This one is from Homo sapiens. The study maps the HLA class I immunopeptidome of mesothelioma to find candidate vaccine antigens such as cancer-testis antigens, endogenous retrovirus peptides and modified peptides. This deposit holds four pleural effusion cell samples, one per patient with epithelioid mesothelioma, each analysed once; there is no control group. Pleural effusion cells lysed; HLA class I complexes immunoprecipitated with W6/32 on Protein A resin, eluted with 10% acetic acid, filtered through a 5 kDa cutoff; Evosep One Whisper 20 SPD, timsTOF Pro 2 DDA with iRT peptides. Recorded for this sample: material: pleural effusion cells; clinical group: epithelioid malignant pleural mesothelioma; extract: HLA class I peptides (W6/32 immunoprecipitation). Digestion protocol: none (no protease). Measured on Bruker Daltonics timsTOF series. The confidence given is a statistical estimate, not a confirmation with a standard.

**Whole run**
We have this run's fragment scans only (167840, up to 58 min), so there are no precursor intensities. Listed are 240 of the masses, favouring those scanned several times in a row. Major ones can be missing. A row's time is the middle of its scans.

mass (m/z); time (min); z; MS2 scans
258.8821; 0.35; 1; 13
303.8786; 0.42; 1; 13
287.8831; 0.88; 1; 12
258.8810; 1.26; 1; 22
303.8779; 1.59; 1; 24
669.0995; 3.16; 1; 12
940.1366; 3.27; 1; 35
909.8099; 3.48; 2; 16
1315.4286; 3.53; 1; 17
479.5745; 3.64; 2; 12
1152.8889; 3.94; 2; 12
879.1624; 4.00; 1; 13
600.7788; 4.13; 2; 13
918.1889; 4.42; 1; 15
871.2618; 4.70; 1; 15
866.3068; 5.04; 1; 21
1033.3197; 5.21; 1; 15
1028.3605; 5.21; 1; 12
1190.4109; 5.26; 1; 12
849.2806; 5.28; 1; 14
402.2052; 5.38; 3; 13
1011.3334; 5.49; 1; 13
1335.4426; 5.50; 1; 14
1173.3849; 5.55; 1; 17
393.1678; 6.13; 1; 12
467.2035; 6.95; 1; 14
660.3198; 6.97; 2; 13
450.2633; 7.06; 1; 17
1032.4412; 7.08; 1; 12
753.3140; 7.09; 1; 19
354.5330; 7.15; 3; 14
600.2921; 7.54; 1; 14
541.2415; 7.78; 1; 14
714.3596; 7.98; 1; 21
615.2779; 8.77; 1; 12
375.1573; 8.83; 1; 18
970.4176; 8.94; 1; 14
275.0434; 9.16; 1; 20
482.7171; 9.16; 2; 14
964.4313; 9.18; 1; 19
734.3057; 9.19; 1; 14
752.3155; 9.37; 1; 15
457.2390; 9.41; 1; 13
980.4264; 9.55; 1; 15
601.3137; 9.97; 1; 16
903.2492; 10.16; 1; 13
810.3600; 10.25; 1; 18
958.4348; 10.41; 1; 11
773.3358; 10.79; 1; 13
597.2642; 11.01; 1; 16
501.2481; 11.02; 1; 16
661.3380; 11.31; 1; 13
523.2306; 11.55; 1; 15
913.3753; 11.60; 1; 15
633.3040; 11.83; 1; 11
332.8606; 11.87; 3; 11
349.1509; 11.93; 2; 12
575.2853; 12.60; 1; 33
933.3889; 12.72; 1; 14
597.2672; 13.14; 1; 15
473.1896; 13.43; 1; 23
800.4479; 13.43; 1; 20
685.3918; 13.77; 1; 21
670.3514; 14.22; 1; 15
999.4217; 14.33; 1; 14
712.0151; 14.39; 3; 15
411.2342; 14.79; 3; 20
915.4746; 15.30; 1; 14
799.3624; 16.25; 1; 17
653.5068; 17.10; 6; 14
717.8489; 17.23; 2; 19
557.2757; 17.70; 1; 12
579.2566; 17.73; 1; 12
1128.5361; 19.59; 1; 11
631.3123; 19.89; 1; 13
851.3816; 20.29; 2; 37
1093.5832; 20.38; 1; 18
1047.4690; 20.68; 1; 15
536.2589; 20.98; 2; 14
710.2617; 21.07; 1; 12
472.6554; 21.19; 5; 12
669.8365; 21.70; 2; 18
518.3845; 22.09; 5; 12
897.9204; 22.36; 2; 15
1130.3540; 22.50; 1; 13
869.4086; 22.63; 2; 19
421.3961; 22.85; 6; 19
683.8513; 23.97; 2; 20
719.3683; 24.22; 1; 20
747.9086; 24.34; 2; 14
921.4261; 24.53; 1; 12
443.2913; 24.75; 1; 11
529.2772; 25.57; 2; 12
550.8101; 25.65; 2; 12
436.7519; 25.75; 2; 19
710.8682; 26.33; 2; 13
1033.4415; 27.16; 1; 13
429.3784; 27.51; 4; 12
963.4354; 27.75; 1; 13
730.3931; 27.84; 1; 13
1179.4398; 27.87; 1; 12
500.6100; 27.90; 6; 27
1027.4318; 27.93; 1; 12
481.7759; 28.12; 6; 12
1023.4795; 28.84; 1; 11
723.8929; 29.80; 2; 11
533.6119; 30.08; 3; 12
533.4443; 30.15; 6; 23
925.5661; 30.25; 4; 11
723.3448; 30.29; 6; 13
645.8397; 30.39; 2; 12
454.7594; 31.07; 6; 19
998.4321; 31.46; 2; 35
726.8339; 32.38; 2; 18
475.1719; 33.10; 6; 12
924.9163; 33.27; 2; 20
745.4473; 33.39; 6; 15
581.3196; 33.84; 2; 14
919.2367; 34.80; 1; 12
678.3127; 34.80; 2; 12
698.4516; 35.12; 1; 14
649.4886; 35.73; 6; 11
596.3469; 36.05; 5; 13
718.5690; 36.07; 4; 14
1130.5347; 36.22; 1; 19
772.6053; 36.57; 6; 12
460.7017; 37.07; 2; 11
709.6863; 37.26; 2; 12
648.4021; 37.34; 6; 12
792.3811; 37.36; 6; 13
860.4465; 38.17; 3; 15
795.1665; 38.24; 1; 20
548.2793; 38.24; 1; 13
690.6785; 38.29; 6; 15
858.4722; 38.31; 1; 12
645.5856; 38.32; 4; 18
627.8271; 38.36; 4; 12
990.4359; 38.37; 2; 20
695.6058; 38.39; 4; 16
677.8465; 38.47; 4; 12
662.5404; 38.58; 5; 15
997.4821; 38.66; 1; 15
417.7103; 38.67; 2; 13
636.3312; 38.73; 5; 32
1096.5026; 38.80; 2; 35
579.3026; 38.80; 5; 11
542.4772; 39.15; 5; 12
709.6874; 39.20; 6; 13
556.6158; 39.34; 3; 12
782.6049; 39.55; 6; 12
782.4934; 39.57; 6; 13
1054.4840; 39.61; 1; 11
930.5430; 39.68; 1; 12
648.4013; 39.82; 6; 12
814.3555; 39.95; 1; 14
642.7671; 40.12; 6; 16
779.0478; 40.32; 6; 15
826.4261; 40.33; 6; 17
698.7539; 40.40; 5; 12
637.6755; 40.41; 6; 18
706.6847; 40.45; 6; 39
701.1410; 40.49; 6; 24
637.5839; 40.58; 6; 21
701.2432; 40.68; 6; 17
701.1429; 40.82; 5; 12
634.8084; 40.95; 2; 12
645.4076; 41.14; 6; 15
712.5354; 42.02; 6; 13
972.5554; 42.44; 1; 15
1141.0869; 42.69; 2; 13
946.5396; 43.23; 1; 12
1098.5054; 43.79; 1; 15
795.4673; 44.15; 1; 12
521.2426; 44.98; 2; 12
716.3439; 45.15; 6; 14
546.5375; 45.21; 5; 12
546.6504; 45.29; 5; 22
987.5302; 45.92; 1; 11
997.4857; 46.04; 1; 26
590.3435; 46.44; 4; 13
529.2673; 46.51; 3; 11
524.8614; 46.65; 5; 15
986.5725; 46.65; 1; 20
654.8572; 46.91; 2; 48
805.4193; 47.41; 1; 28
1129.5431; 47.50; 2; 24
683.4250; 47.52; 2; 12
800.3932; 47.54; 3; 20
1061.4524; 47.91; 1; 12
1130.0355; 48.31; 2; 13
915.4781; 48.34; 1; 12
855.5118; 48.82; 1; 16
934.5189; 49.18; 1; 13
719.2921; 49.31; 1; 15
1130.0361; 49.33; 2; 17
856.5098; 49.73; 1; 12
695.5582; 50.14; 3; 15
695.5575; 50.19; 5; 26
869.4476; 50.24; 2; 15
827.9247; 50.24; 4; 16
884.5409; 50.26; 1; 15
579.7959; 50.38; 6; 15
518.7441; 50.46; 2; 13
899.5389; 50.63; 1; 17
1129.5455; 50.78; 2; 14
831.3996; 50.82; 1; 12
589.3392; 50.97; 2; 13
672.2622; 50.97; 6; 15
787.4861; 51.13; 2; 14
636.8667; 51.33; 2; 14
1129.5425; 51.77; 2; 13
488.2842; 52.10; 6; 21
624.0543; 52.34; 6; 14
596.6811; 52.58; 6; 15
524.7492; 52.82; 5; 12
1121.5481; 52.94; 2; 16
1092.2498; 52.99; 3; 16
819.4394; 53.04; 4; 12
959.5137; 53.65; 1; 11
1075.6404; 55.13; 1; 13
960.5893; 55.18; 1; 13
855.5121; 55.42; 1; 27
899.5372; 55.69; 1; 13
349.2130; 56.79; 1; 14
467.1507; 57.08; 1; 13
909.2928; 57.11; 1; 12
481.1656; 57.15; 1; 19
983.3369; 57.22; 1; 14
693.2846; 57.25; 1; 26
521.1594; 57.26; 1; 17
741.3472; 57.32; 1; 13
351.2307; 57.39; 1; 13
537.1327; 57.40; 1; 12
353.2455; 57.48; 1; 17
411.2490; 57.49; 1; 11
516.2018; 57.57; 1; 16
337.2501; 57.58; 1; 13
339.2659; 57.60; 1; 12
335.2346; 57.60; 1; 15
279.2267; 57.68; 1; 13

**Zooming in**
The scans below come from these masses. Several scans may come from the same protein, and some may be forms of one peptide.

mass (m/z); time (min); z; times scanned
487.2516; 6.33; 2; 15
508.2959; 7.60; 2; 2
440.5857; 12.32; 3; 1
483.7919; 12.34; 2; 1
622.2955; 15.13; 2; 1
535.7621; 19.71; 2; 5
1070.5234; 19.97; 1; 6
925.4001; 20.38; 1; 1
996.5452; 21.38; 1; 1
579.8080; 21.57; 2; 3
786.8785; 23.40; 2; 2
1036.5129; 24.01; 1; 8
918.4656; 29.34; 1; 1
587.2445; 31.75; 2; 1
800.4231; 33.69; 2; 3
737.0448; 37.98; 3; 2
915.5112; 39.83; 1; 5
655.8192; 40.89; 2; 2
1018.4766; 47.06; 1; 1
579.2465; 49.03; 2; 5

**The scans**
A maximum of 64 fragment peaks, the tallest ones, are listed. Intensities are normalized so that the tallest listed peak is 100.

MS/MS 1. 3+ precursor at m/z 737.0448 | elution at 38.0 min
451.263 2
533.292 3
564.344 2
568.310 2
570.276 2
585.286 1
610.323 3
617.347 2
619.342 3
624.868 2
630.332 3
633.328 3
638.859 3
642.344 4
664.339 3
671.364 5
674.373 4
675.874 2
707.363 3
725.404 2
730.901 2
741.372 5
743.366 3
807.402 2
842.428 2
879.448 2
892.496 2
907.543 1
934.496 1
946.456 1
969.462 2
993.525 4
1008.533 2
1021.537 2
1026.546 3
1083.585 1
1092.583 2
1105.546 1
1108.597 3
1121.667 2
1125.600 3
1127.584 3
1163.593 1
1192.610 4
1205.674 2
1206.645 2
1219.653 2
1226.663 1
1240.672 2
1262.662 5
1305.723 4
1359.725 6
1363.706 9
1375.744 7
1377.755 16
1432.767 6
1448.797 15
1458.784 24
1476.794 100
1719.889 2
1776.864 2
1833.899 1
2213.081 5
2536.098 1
Ranked matches: none found

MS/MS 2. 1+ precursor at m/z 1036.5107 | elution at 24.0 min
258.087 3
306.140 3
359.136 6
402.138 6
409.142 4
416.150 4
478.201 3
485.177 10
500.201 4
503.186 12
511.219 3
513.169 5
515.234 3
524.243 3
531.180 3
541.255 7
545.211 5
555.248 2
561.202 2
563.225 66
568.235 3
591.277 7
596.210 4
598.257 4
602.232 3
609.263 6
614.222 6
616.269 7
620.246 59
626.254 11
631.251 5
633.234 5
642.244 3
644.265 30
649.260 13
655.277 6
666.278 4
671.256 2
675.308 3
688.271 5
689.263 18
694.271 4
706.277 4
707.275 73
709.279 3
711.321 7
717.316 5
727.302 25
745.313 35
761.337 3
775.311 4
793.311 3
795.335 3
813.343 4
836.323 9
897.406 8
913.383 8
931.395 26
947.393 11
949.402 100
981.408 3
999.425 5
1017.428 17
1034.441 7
Ranked matches: {"YVDQGGNKR": "fairly high"}
Annotated peaks: [(563.23, "b5"), (620.25, "b6")]

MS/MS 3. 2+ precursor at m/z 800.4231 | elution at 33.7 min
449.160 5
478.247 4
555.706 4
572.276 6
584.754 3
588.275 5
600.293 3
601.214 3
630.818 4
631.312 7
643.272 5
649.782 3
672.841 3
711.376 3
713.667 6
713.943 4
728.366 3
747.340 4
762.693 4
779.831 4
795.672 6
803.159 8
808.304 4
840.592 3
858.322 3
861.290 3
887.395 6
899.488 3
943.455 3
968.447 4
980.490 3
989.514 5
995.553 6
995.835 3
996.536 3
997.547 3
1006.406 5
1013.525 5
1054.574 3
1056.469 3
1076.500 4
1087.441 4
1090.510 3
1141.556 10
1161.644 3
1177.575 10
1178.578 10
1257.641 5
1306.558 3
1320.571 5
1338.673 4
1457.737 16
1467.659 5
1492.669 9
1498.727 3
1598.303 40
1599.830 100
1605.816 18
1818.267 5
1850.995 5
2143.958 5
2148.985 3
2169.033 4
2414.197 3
Ranked matches: unidentified

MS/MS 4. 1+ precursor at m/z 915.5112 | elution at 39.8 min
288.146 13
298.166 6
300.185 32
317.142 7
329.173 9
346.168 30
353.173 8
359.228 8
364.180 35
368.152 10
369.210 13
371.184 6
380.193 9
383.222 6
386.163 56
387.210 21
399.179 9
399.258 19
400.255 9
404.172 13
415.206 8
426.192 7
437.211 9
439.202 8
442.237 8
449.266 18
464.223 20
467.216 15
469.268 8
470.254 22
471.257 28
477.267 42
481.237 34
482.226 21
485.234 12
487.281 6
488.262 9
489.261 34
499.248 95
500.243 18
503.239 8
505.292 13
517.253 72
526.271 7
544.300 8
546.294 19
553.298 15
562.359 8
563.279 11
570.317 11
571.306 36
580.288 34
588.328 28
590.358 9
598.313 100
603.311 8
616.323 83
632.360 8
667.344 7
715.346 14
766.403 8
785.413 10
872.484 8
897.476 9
Ranked matches: {"TQSSLVPAL": "high"}
Annotated peaks: [(300.19, "y3"), (317.14, "b3"), (386.16, "b4-H2O"), (399.26, "y4"), (400.26, "y4 iso1"), (404.17, "b4"), (489.26, "a5"), (499.25, "b5-H2O"), (500.24, "b5-H2O iso1"), (517.25, "b5"), (588.33, "a6"), (598.31, "b6-H2O"), (616.32, "b6"), (766.40, "b8-H2O")]

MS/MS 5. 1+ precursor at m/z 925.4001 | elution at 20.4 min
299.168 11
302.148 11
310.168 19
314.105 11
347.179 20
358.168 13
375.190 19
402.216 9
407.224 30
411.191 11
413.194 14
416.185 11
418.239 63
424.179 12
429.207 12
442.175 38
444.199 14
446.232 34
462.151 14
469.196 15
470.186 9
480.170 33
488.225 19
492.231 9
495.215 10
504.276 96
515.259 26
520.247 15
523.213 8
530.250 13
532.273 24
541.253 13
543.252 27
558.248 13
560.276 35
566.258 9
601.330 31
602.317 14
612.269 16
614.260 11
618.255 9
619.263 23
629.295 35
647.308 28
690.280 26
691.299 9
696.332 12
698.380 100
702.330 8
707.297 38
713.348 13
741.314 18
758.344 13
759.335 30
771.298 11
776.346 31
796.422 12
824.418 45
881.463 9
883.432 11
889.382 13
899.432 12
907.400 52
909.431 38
Ranked matches: {"FAAGVNSEM": "medium", "NFIANSEM": "very low"}
The fragments do not clearly separate these candidates.
Annotated peaks, assuming the first: [(299.17, "int. AAGV"), (358.17, "int. GVNS"), (418.24, "a5"), (446.23, "b5"), (480.17, "y4"), (543.25, "b6-NH3"), (560.28, "b6"), (618.26, "y6-H2O"), (629.30, "b7-H2O"), (647.31, "b7"), (690.28, "y7-NH3"), (707.30, "y7"), (758.34, "b8-H2O"), (759.34, "b8-NH3"), (776.35, "b8"), (907.40, "precursor-H2O")]

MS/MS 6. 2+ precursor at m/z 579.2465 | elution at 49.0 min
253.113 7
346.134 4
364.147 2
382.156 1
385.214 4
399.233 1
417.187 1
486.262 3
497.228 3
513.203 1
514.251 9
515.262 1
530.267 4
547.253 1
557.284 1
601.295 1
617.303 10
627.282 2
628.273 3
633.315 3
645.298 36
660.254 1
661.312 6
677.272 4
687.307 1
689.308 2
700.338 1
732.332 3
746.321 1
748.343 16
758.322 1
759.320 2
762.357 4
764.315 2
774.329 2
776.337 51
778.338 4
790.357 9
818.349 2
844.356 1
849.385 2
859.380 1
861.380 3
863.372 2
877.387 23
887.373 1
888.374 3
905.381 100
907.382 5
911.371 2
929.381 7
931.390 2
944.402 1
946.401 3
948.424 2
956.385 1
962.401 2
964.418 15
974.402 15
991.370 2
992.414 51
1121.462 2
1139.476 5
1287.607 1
Ranked matches: {"DIREMMESF": "high"}
Annotated peaks: [(253.11, "y2"), (364.15, "y3-H2O"), (382.16, "y3"), (385.21, "b3"), (399.23, "int. IRE"), (417.19, "int. REM"), (486.26, "a4"), (497.23, "b4-NH3"), (513.20, "y4"), (514.25, "b4"), (515.26, "b4 iso1"), (530.27, "int. IREM"), (617.30, "a5"), (627.28, "b5-H2O"), (628.27, "b5-NH3"), (645.30, "b5"), (748.34, "a6"), (758.32, "b6-H2O"), (759.32, "b6-NH3"), (776.34, "b6"), (877.39, "a7"), (887.37, "b7-H2O"), (888.37, "b7-NH3"), (905.38, "b7"), (911.37, "y7-H2O"), (929.38, "y7"), (964.42, "a8"), (974.40, "b8-H2O"), (992.41, "b8")]

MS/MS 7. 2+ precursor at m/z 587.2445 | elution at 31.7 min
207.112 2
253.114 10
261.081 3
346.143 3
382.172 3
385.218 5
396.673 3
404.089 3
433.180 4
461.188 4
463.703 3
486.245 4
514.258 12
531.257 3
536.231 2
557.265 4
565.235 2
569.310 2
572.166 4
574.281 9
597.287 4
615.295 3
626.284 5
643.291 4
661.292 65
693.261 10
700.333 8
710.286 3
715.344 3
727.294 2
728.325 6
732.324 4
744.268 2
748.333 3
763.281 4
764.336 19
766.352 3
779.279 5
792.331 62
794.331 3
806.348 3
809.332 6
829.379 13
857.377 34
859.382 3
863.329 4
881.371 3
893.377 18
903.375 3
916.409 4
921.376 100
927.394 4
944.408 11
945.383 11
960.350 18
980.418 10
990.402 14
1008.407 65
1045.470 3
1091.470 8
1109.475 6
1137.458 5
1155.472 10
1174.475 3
Against scan 6, this peptide measures about 16.00 Da heavier. Recurring here: scan 6's b3, b4 and y2. Moved by the same mass: that scan's b5 to 661.29, b6 to 792.33, b7 to 921.38, b8 to 1008.41, y7 to 945.38.
Ranked matches: {"DIREM[Oxidation]MESF": "high"}
Annotated peaks: [(253.11, "y2"), (385.22, "b3"), (396.67, "b6++"), (433.18, "int. REM[Oxidation]"), (461.19, "b7++"), (514.26, "b4"), (597.29, "b5-CH4SO"), (643.29, "b5-H2O"), (661.29, "b5"), (728.33, "b6-CH4SO"), (764.34, "a6"), (792.33, "b6"), (857.38, "b7-CH4SO"), (881.37, "y7-CH4SO"), (893.38, "a7"), (903.38, "b7-H2O"), (921.38, "b7"), (944.41, "b8-CH4SO"), (945.38, "y7"), (980.42, "a8"), (990.40, "b8-H2O"), (1008.41, "b8")]

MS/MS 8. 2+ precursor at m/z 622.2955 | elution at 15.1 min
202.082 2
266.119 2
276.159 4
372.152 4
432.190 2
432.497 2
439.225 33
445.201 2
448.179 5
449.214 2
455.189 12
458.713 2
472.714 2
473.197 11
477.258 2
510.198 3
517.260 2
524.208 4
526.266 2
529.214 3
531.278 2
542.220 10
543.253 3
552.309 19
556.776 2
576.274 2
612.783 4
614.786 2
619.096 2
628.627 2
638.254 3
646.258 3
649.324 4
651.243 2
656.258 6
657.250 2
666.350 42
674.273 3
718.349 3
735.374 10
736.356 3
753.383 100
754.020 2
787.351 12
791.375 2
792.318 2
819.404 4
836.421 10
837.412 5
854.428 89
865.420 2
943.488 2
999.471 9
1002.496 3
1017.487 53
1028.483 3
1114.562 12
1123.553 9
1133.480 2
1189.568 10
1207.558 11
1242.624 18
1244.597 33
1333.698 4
Ranked matches: {"EPYTSNIYTR": "high"}
Annotated peaks: [(202.08, "int. SN"), (372.15, "b3-H2O"), (439.23, "y3"), (473.20, "b4-H2O"), (552.31, "y4"), (649.32, "y5-NH3"), (666.35, "y5"), (674.27, "b6-H2O"), (735.37, "y6-H2O"), (736.36, "y6-NH3"), (753.38, "y6"), (787.35, "b7-H2O"), (836.42, "y7-H2O"), (837.41, "y7-NH3"), (854.43, "y7"), (999.47, "y8-H2O"), (1017.49, "y8")]

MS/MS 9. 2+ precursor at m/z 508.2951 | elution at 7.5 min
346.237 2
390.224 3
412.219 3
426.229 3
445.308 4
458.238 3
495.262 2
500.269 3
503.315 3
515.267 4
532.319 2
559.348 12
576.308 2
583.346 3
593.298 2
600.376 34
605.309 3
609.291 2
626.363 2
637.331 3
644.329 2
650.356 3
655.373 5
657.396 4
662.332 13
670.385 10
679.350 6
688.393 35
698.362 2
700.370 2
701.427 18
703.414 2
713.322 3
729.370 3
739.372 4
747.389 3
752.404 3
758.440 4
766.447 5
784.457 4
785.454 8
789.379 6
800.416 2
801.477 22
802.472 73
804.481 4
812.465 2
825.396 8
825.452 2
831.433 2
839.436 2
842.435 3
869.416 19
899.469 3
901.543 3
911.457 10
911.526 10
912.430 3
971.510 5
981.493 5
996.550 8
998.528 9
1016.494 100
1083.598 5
Ranked matches: {"NVTTPISKR": "high"}
Annotated peaks: [(495.26, "b5-H2O"), (503.32, "y4"), (583.35, "y5-NH3"), (600.38, "y5"), (701.43, "y6"), (784.46, "y7-H2O"), (785.45, "y7-NH3"), (802.47, "y7"), (901.54, "y8")]
Probably co-isolated: DTIENVKAK (2+), giving y3 346.24, y4 445.31, y5 559.35, y6 688.39, b7 800.42, y7 801.48

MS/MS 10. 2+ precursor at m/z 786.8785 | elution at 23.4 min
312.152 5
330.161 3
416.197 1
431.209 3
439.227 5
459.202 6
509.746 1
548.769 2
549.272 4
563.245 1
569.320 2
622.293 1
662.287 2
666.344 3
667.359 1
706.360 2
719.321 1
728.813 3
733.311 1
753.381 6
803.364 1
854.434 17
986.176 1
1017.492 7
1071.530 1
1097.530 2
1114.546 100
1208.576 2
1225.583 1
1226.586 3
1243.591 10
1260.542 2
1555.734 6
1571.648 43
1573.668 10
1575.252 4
Compared with scan 8, the neutral mass is about 329.17 Da heavier. Shared peaks include scan 8's y3, y5, y6, y7 and y8.
Ranked matches: {"ESIEPYTSNIYTR": "high"}
Annotated peaks: [(312.15, "b3-H2O"), (330.16, "b3"), (431.21, "a4"), (439.23, "y3"), (459.20, "b4"), (548.77, "y9-H2O++"), (549.27, "y9-NH3++"), (563.25, "int. PYTSN"), (622.29, "y10++"), (666.34, "y5"), (667.36, "y5 iso1"), (719.32, "b6"), (753.38, "y6"), (854.43, "y7"), (1017.49, "y8"), (1097.53, "y9-NH3"), (1114.55, "y9"), (1225.58, "y10-H2O"), (1226.59, "y10-NH3"), (1243.59, "y10")]

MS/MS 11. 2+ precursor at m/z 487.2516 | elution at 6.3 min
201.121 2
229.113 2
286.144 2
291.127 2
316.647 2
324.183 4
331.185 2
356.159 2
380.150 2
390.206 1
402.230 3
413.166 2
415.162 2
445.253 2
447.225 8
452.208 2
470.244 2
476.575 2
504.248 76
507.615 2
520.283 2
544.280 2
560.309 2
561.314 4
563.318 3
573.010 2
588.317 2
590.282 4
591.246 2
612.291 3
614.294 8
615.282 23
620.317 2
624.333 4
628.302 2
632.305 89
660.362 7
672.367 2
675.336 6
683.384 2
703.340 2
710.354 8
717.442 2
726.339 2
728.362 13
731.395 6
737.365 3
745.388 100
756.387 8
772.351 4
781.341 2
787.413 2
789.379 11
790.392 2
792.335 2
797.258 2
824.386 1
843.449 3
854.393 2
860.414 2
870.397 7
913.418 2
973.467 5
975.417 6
Ranked matches: unknown

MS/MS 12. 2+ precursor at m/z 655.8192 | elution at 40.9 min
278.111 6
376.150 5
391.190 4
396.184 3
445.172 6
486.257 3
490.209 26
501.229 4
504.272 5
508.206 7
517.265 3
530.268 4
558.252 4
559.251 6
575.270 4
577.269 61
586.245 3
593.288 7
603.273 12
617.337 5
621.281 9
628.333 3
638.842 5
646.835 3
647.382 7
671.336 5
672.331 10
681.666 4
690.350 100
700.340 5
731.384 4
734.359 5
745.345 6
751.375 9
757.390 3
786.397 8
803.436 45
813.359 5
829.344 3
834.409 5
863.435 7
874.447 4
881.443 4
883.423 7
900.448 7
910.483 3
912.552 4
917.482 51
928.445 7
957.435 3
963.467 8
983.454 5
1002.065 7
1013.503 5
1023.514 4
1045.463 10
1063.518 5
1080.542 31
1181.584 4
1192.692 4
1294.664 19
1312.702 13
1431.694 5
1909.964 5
Ranked matches: {"ETYNLLSERW": "high"}
Annotated peaks: [(278.11, "int. YN"), (376.15, "b3-H2O"), (391.19, "int. YNL"), (486.26, "int. LSER"), (504.27, "int. YNLL"), (508.21, "b4"), (559.25, "y4-H2O"), (577.27, "y4"), (593.29, "a5"), (603.27, "b5-H2O"), (621.28, "b5"), (672.33, "y5-H2O"), (690.35, "y5"), (734.36, "b6"), (786.40, "y6-NH3"), (803.44, "y6"), (900.45, "y7-NH3"), (917.48, "y7"), (1063.52, "y8-NH3"), (1080.54, "y8"), (1181.58, "y9")]

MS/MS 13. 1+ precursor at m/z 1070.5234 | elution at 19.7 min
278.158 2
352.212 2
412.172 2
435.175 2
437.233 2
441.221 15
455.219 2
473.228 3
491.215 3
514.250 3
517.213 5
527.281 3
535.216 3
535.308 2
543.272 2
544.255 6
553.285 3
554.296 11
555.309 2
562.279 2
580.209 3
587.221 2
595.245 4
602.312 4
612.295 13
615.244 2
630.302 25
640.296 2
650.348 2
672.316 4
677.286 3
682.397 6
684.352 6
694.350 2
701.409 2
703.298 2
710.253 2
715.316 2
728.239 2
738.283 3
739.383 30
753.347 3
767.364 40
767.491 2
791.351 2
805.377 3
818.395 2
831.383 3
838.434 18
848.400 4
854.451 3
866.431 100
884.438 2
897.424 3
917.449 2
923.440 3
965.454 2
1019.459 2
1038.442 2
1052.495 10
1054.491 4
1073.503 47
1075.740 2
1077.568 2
Ranked matches: {"SEDGKIHVW": "high"}
Annotated peaks: [(441.22, "y3"), (517.21, "b5"), (554.30, "y4"), (555.31, "y4 iso1"), (602.31, "a6"), (612.30, "b6-H2O"), (630.30, "b6"), (682.40, "y5"), (767.36, "b7"), (838.43, "a8"), (854.45, "y7"), (866.43, "b8"), (1052.50, "precursor-H2O")]

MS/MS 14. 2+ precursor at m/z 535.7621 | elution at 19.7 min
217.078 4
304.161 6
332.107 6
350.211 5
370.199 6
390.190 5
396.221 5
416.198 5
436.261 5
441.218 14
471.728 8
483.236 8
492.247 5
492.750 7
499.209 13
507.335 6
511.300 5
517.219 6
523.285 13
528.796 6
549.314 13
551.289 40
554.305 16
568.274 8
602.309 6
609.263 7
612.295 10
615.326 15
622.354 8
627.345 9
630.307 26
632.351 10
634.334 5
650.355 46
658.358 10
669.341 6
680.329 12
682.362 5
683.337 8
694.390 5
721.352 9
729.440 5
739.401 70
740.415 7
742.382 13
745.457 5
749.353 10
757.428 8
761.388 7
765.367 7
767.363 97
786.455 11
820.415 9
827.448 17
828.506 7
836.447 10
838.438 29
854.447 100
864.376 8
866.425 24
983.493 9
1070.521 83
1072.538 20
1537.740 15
The same neutral mass as scan 13, in a different charge state and at about the same time. Shared peaks include scan 13's b5, b6, b7, b8, y3, y4 and y7.
Ranked matches: {"SEDGKIHVW": "high"}
Annotated peaks: [(217.08, "b2"), (304.16, "y2"), (332.11, "b3"), (350.21, "int. IHV"), (436.26, "int. GKIH"), (441.22, "y3"), (483.24, "y8-H2O++"), (492.25, "y8++"), (499.21, "b5-H2O"), (517.22, "b5"), (554.31, "y4"), (602.31, "a6"), (612.30, "b6-H2O"), (630.31, "b6"), (739.40, "y6"), (740.42, "y6 iso1"), (749.35, "b7-H2O"), (767.36, "b7"), (836.45, "y7-H2O"), (838.44, "a8"), (854.45, "y7"), (866.43, "b8"), (983.49, "y8"), (1070.52, "precursor")]

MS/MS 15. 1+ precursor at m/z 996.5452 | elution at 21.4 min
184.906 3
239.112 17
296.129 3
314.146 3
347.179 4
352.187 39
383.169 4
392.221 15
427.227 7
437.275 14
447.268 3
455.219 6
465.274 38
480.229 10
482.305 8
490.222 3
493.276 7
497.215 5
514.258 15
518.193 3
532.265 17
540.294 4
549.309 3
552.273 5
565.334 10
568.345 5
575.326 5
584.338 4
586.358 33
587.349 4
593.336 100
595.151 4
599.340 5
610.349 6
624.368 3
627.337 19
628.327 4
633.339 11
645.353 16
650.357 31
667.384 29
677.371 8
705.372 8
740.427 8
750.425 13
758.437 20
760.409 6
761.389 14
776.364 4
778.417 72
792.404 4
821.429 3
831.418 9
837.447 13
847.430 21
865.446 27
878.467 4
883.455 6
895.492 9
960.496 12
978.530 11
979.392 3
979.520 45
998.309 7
Ranked matches: {"THLLQGQSL": "high"}
Annotated peaks: [(239.11, "b2"), (314.15, "int. QGQ"), (427.23, "int. LQGQ"), (447.27, "b4-H2O"), (465.27, "b4"), (514.26, "y5-H2O"), (532.27, "y5"), (565.33, "a5"), (575.33, "b5-H2O"), (593.34, "b5"), (627.34, "y6-H2O"), (628.33, "y6-NH3"), (633.34, "b6-NH3"), (645.35, "y6"), (650.36, "b6"), (740.43, "y7-H2O"), (750.43, "a7"), (758.44, "y7"), (760.41, "b7-H2O"), (761.39, "b7-NH3"), (778.42, "b7"), (837.45, "a8"), (847.43, "b8-H2O"), (865.45, "b8"), (878.47, "y8-NH3"), (895.49, "y8"), (978.53, "precursor-H2O"), (979.52, "precursor-NH3")]

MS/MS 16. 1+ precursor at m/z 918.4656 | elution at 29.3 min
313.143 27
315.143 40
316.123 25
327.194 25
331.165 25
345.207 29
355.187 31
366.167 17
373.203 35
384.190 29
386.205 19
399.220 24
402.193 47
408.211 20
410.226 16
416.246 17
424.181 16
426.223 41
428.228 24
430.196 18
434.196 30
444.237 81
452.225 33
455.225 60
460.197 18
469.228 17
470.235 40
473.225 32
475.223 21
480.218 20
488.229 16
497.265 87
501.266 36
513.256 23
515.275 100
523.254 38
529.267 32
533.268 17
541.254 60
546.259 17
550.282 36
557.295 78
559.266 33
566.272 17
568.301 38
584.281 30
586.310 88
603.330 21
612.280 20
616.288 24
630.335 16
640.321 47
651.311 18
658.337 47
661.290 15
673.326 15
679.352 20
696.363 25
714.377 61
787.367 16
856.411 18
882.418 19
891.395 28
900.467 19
Ranked matches: {"STAIAAAQW": "high"}
Annotated peaks: [(315.14, "y2-H2O"), (327.19, "int. AIAA"), (345.21, "a4"), (373.20, "b4"), (416.25, "a5"), (444.24, "b5"), (475.22, "y4"), (497.27, "b6-H2O"), (515.28, "b6"), (546.26, "y5"), (568.30, "b7-H2O"), (586.31, "b7"), (696.36, "b8-H2O")]

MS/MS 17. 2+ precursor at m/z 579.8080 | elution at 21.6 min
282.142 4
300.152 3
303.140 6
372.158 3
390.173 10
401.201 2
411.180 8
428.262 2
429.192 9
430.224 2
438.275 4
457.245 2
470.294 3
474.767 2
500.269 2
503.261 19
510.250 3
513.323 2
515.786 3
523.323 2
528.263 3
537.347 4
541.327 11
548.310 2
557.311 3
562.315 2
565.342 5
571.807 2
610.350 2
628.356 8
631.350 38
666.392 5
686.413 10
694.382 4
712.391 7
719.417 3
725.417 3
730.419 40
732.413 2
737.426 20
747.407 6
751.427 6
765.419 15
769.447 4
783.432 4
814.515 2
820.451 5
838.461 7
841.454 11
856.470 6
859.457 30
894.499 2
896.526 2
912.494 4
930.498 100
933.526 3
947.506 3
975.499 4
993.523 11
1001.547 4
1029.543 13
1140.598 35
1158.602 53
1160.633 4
Ranked matches: {"EVAEVKISHF": "high"}
Annotated peaks: [(282.14, "b3-H2O"), (300.15, "b3"), (303.14, "y2"), (372.16, "y3-H2O"), (390.17, "y3"), (401.20, "a4"), (411.18, "b4-H2O"), (429.19, "b4"), (430.22, "y7++"), (457.25, "y8-NH3++"), (470.29, "int. EVKI"), (500.27, "a5"), (503.26, "y4"), (510.25, "b5-H2O"), (528.26, "b5"), (631.35, "y5"), (730.42, "y6"), (751.43, "b7-H2O"), (769.45, "b7"), (838.46, "b8-H2O"), (841.45, "y7-H2O"), (856.47, "b8"), (859.46, "y7"), (912.49, "y8-H2O"), (930.50, "y8"), (975.50, "b9-H2O"), (993.52, "b9"), (1029.54, "y9"), (1158.60, "precursor")]

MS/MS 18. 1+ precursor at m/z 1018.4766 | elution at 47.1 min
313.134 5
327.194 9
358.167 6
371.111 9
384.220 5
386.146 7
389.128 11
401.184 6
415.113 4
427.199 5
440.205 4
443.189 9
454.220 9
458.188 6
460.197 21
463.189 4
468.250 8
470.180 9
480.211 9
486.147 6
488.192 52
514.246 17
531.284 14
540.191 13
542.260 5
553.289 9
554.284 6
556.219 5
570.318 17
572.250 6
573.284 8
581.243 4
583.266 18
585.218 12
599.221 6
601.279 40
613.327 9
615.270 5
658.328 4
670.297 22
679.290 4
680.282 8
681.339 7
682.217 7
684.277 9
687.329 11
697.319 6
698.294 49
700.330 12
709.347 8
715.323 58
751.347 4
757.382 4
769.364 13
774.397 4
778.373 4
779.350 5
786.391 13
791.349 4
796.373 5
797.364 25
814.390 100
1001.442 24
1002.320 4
Ranked matches: {"DESGVLNVW": "high"}
Annotated peaks: [(371.11, "b4-H2O"), (384.22, "int. GVLN"), (389.13, "b4"), (460.20, "a5"), (470.18, "b5-H2O"), (488.19, "b5"), (531.28, "y4"), (573.28, "a6"), (583.27, "b6-H2O"), (601.28, "b6"), (613.33, "y5-NH3"), (687.33, "a7"), (697.32, "b7-H2O"), (698.29, "b7-NH3"), (715.32, "b7"), (757.38, "y7-NH3"), (774.40, "y7"), (786.39, "a8"), (796.37, "b8-H2O"), (797.36, "b8-NH3"), (814.39, "b8"), (1001.44, "precursor-NH3")]

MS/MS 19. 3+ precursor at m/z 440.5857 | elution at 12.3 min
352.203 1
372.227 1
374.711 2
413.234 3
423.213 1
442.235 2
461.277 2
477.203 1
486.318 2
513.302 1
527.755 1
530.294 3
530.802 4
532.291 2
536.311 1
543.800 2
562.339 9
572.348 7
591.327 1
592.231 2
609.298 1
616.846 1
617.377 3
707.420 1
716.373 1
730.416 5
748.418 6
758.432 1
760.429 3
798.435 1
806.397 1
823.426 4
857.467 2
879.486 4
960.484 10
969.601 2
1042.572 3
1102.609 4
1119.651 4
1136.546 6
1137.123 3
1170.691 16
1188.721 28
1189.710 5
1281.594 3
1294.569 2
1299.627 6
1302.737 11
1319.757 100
Ranked matches: unidentified

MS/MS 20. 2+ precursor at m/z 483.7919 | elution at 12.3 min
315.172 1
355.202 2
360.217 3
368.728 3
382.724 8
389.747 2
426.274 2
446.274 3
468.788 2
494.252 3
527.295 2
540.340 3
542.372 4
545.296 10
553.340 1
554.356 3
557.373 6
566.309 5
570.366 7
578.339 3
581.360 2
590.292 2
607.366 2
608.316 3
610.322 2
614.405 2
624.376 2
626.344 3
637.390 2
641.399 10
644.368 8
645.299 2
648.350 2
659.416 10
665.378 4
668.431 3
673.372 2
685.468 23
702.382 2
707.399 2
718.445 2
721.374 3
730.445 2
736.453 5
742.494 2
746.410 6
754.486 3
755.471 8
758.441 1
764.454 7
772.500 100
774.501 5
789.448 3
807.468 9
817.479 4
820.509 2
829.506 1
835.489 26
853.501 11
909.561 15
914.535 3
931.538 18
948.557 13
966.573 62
Ranked matches: {"GHSKRVVAL": "fairly high"}
Annotated peaks: [(382.72, "b7++"), (426.27, "int. RVVA"), (446.27, "y8-H2O++"), (540.34, "y5-NH3"), (557.37, "y5"), (566.31, "b5"), (637.39, "a6"), (648.35, "b6-NH3"), (665.38, "b6"), (668.43, "y6-NH3"), (685.47, "y6"), (736.45, "a7"), (754.49, "y7-H2O"), (755.47, "y7-NH3"), (764.45, "b7"), (772.50, "y7"), (817.48, "b8-H2O"), (835.49, "b8"), (909.56, "y8"), (966.57, "precursor")]

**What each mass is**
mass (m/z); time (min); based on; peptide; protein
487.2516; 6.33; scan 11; unknown; -
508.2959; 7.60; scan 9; NVTTPISKR; ASPM
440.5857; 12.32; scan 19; unknown; -
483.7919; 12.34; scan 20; GHSKRVVAL; WDR82
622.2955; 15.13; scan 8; EPYTSNIYTR; RRM1
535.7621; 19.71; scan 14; SEDGKIHVW; WDR82
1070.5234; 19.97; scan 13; SEDGKIHVW; WDR82
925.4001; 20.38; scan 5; FAAGVNSEM (uncertain); WDR82, if the peptide is right
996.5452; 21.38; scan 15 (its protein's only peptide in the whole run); THLLQGQSL; CD4 (rests on one peptide)
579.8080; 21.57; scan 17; EVAEVKISHF; ASPM
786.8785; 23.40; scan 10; ESIEPYTSNIYTR; RRM1
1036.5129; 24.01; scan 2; YVDQGGNKR; RRM1
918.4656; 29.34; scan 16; STAIAAAQW; RBM5 (or a close relative)
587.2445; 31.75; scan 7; DIREM[Oxidation]MESF; RBM5
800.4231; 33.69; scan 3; unknown; -
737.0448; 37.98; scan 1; unknown; -
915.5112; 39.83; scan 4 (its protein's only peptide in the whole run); TQSSLVPAL; CUTA (rests on one peptide)
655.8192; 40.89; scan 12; ETYNLLSERW; RRM1
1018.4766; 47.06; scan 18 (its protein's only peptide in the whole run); DESGVLNVW; DYNC2I1 (rests on one peptide)
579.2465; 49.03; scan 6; DIREMMESF; RBM5

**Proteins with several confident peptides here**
- Scans 2, 8, 10 and 12: 4 peptides of Ribonucleoside-diphosphate reductase large subunit (RRM1, P23921). These scans cover residues 188-197, 285-293 and 615-627 of its 792 residues.
- Scans 6, 7 and 16: 2 peptides of RNA-binding protein 5 (RBM5, P52756). These scans cover residues 113-121 and 335-343 of its 815 residues. 1 of the peptides could also come from a close relative.
- Scans 9 and 17: 2 peptides of Abnormal spindle-like microcephaly-associated protein (ASPM, Q8IZT6). These scans cover residues 73-82 and 619-627 of its 3477 residues.
- Scans 13, 14 and 20: 2 peptides of WD repeat-containing protein 82 (WDR82, Q6UXN9). These scans cover residues 105-113 and 258-266 of its 313 residues. Scan 5 may belong here too.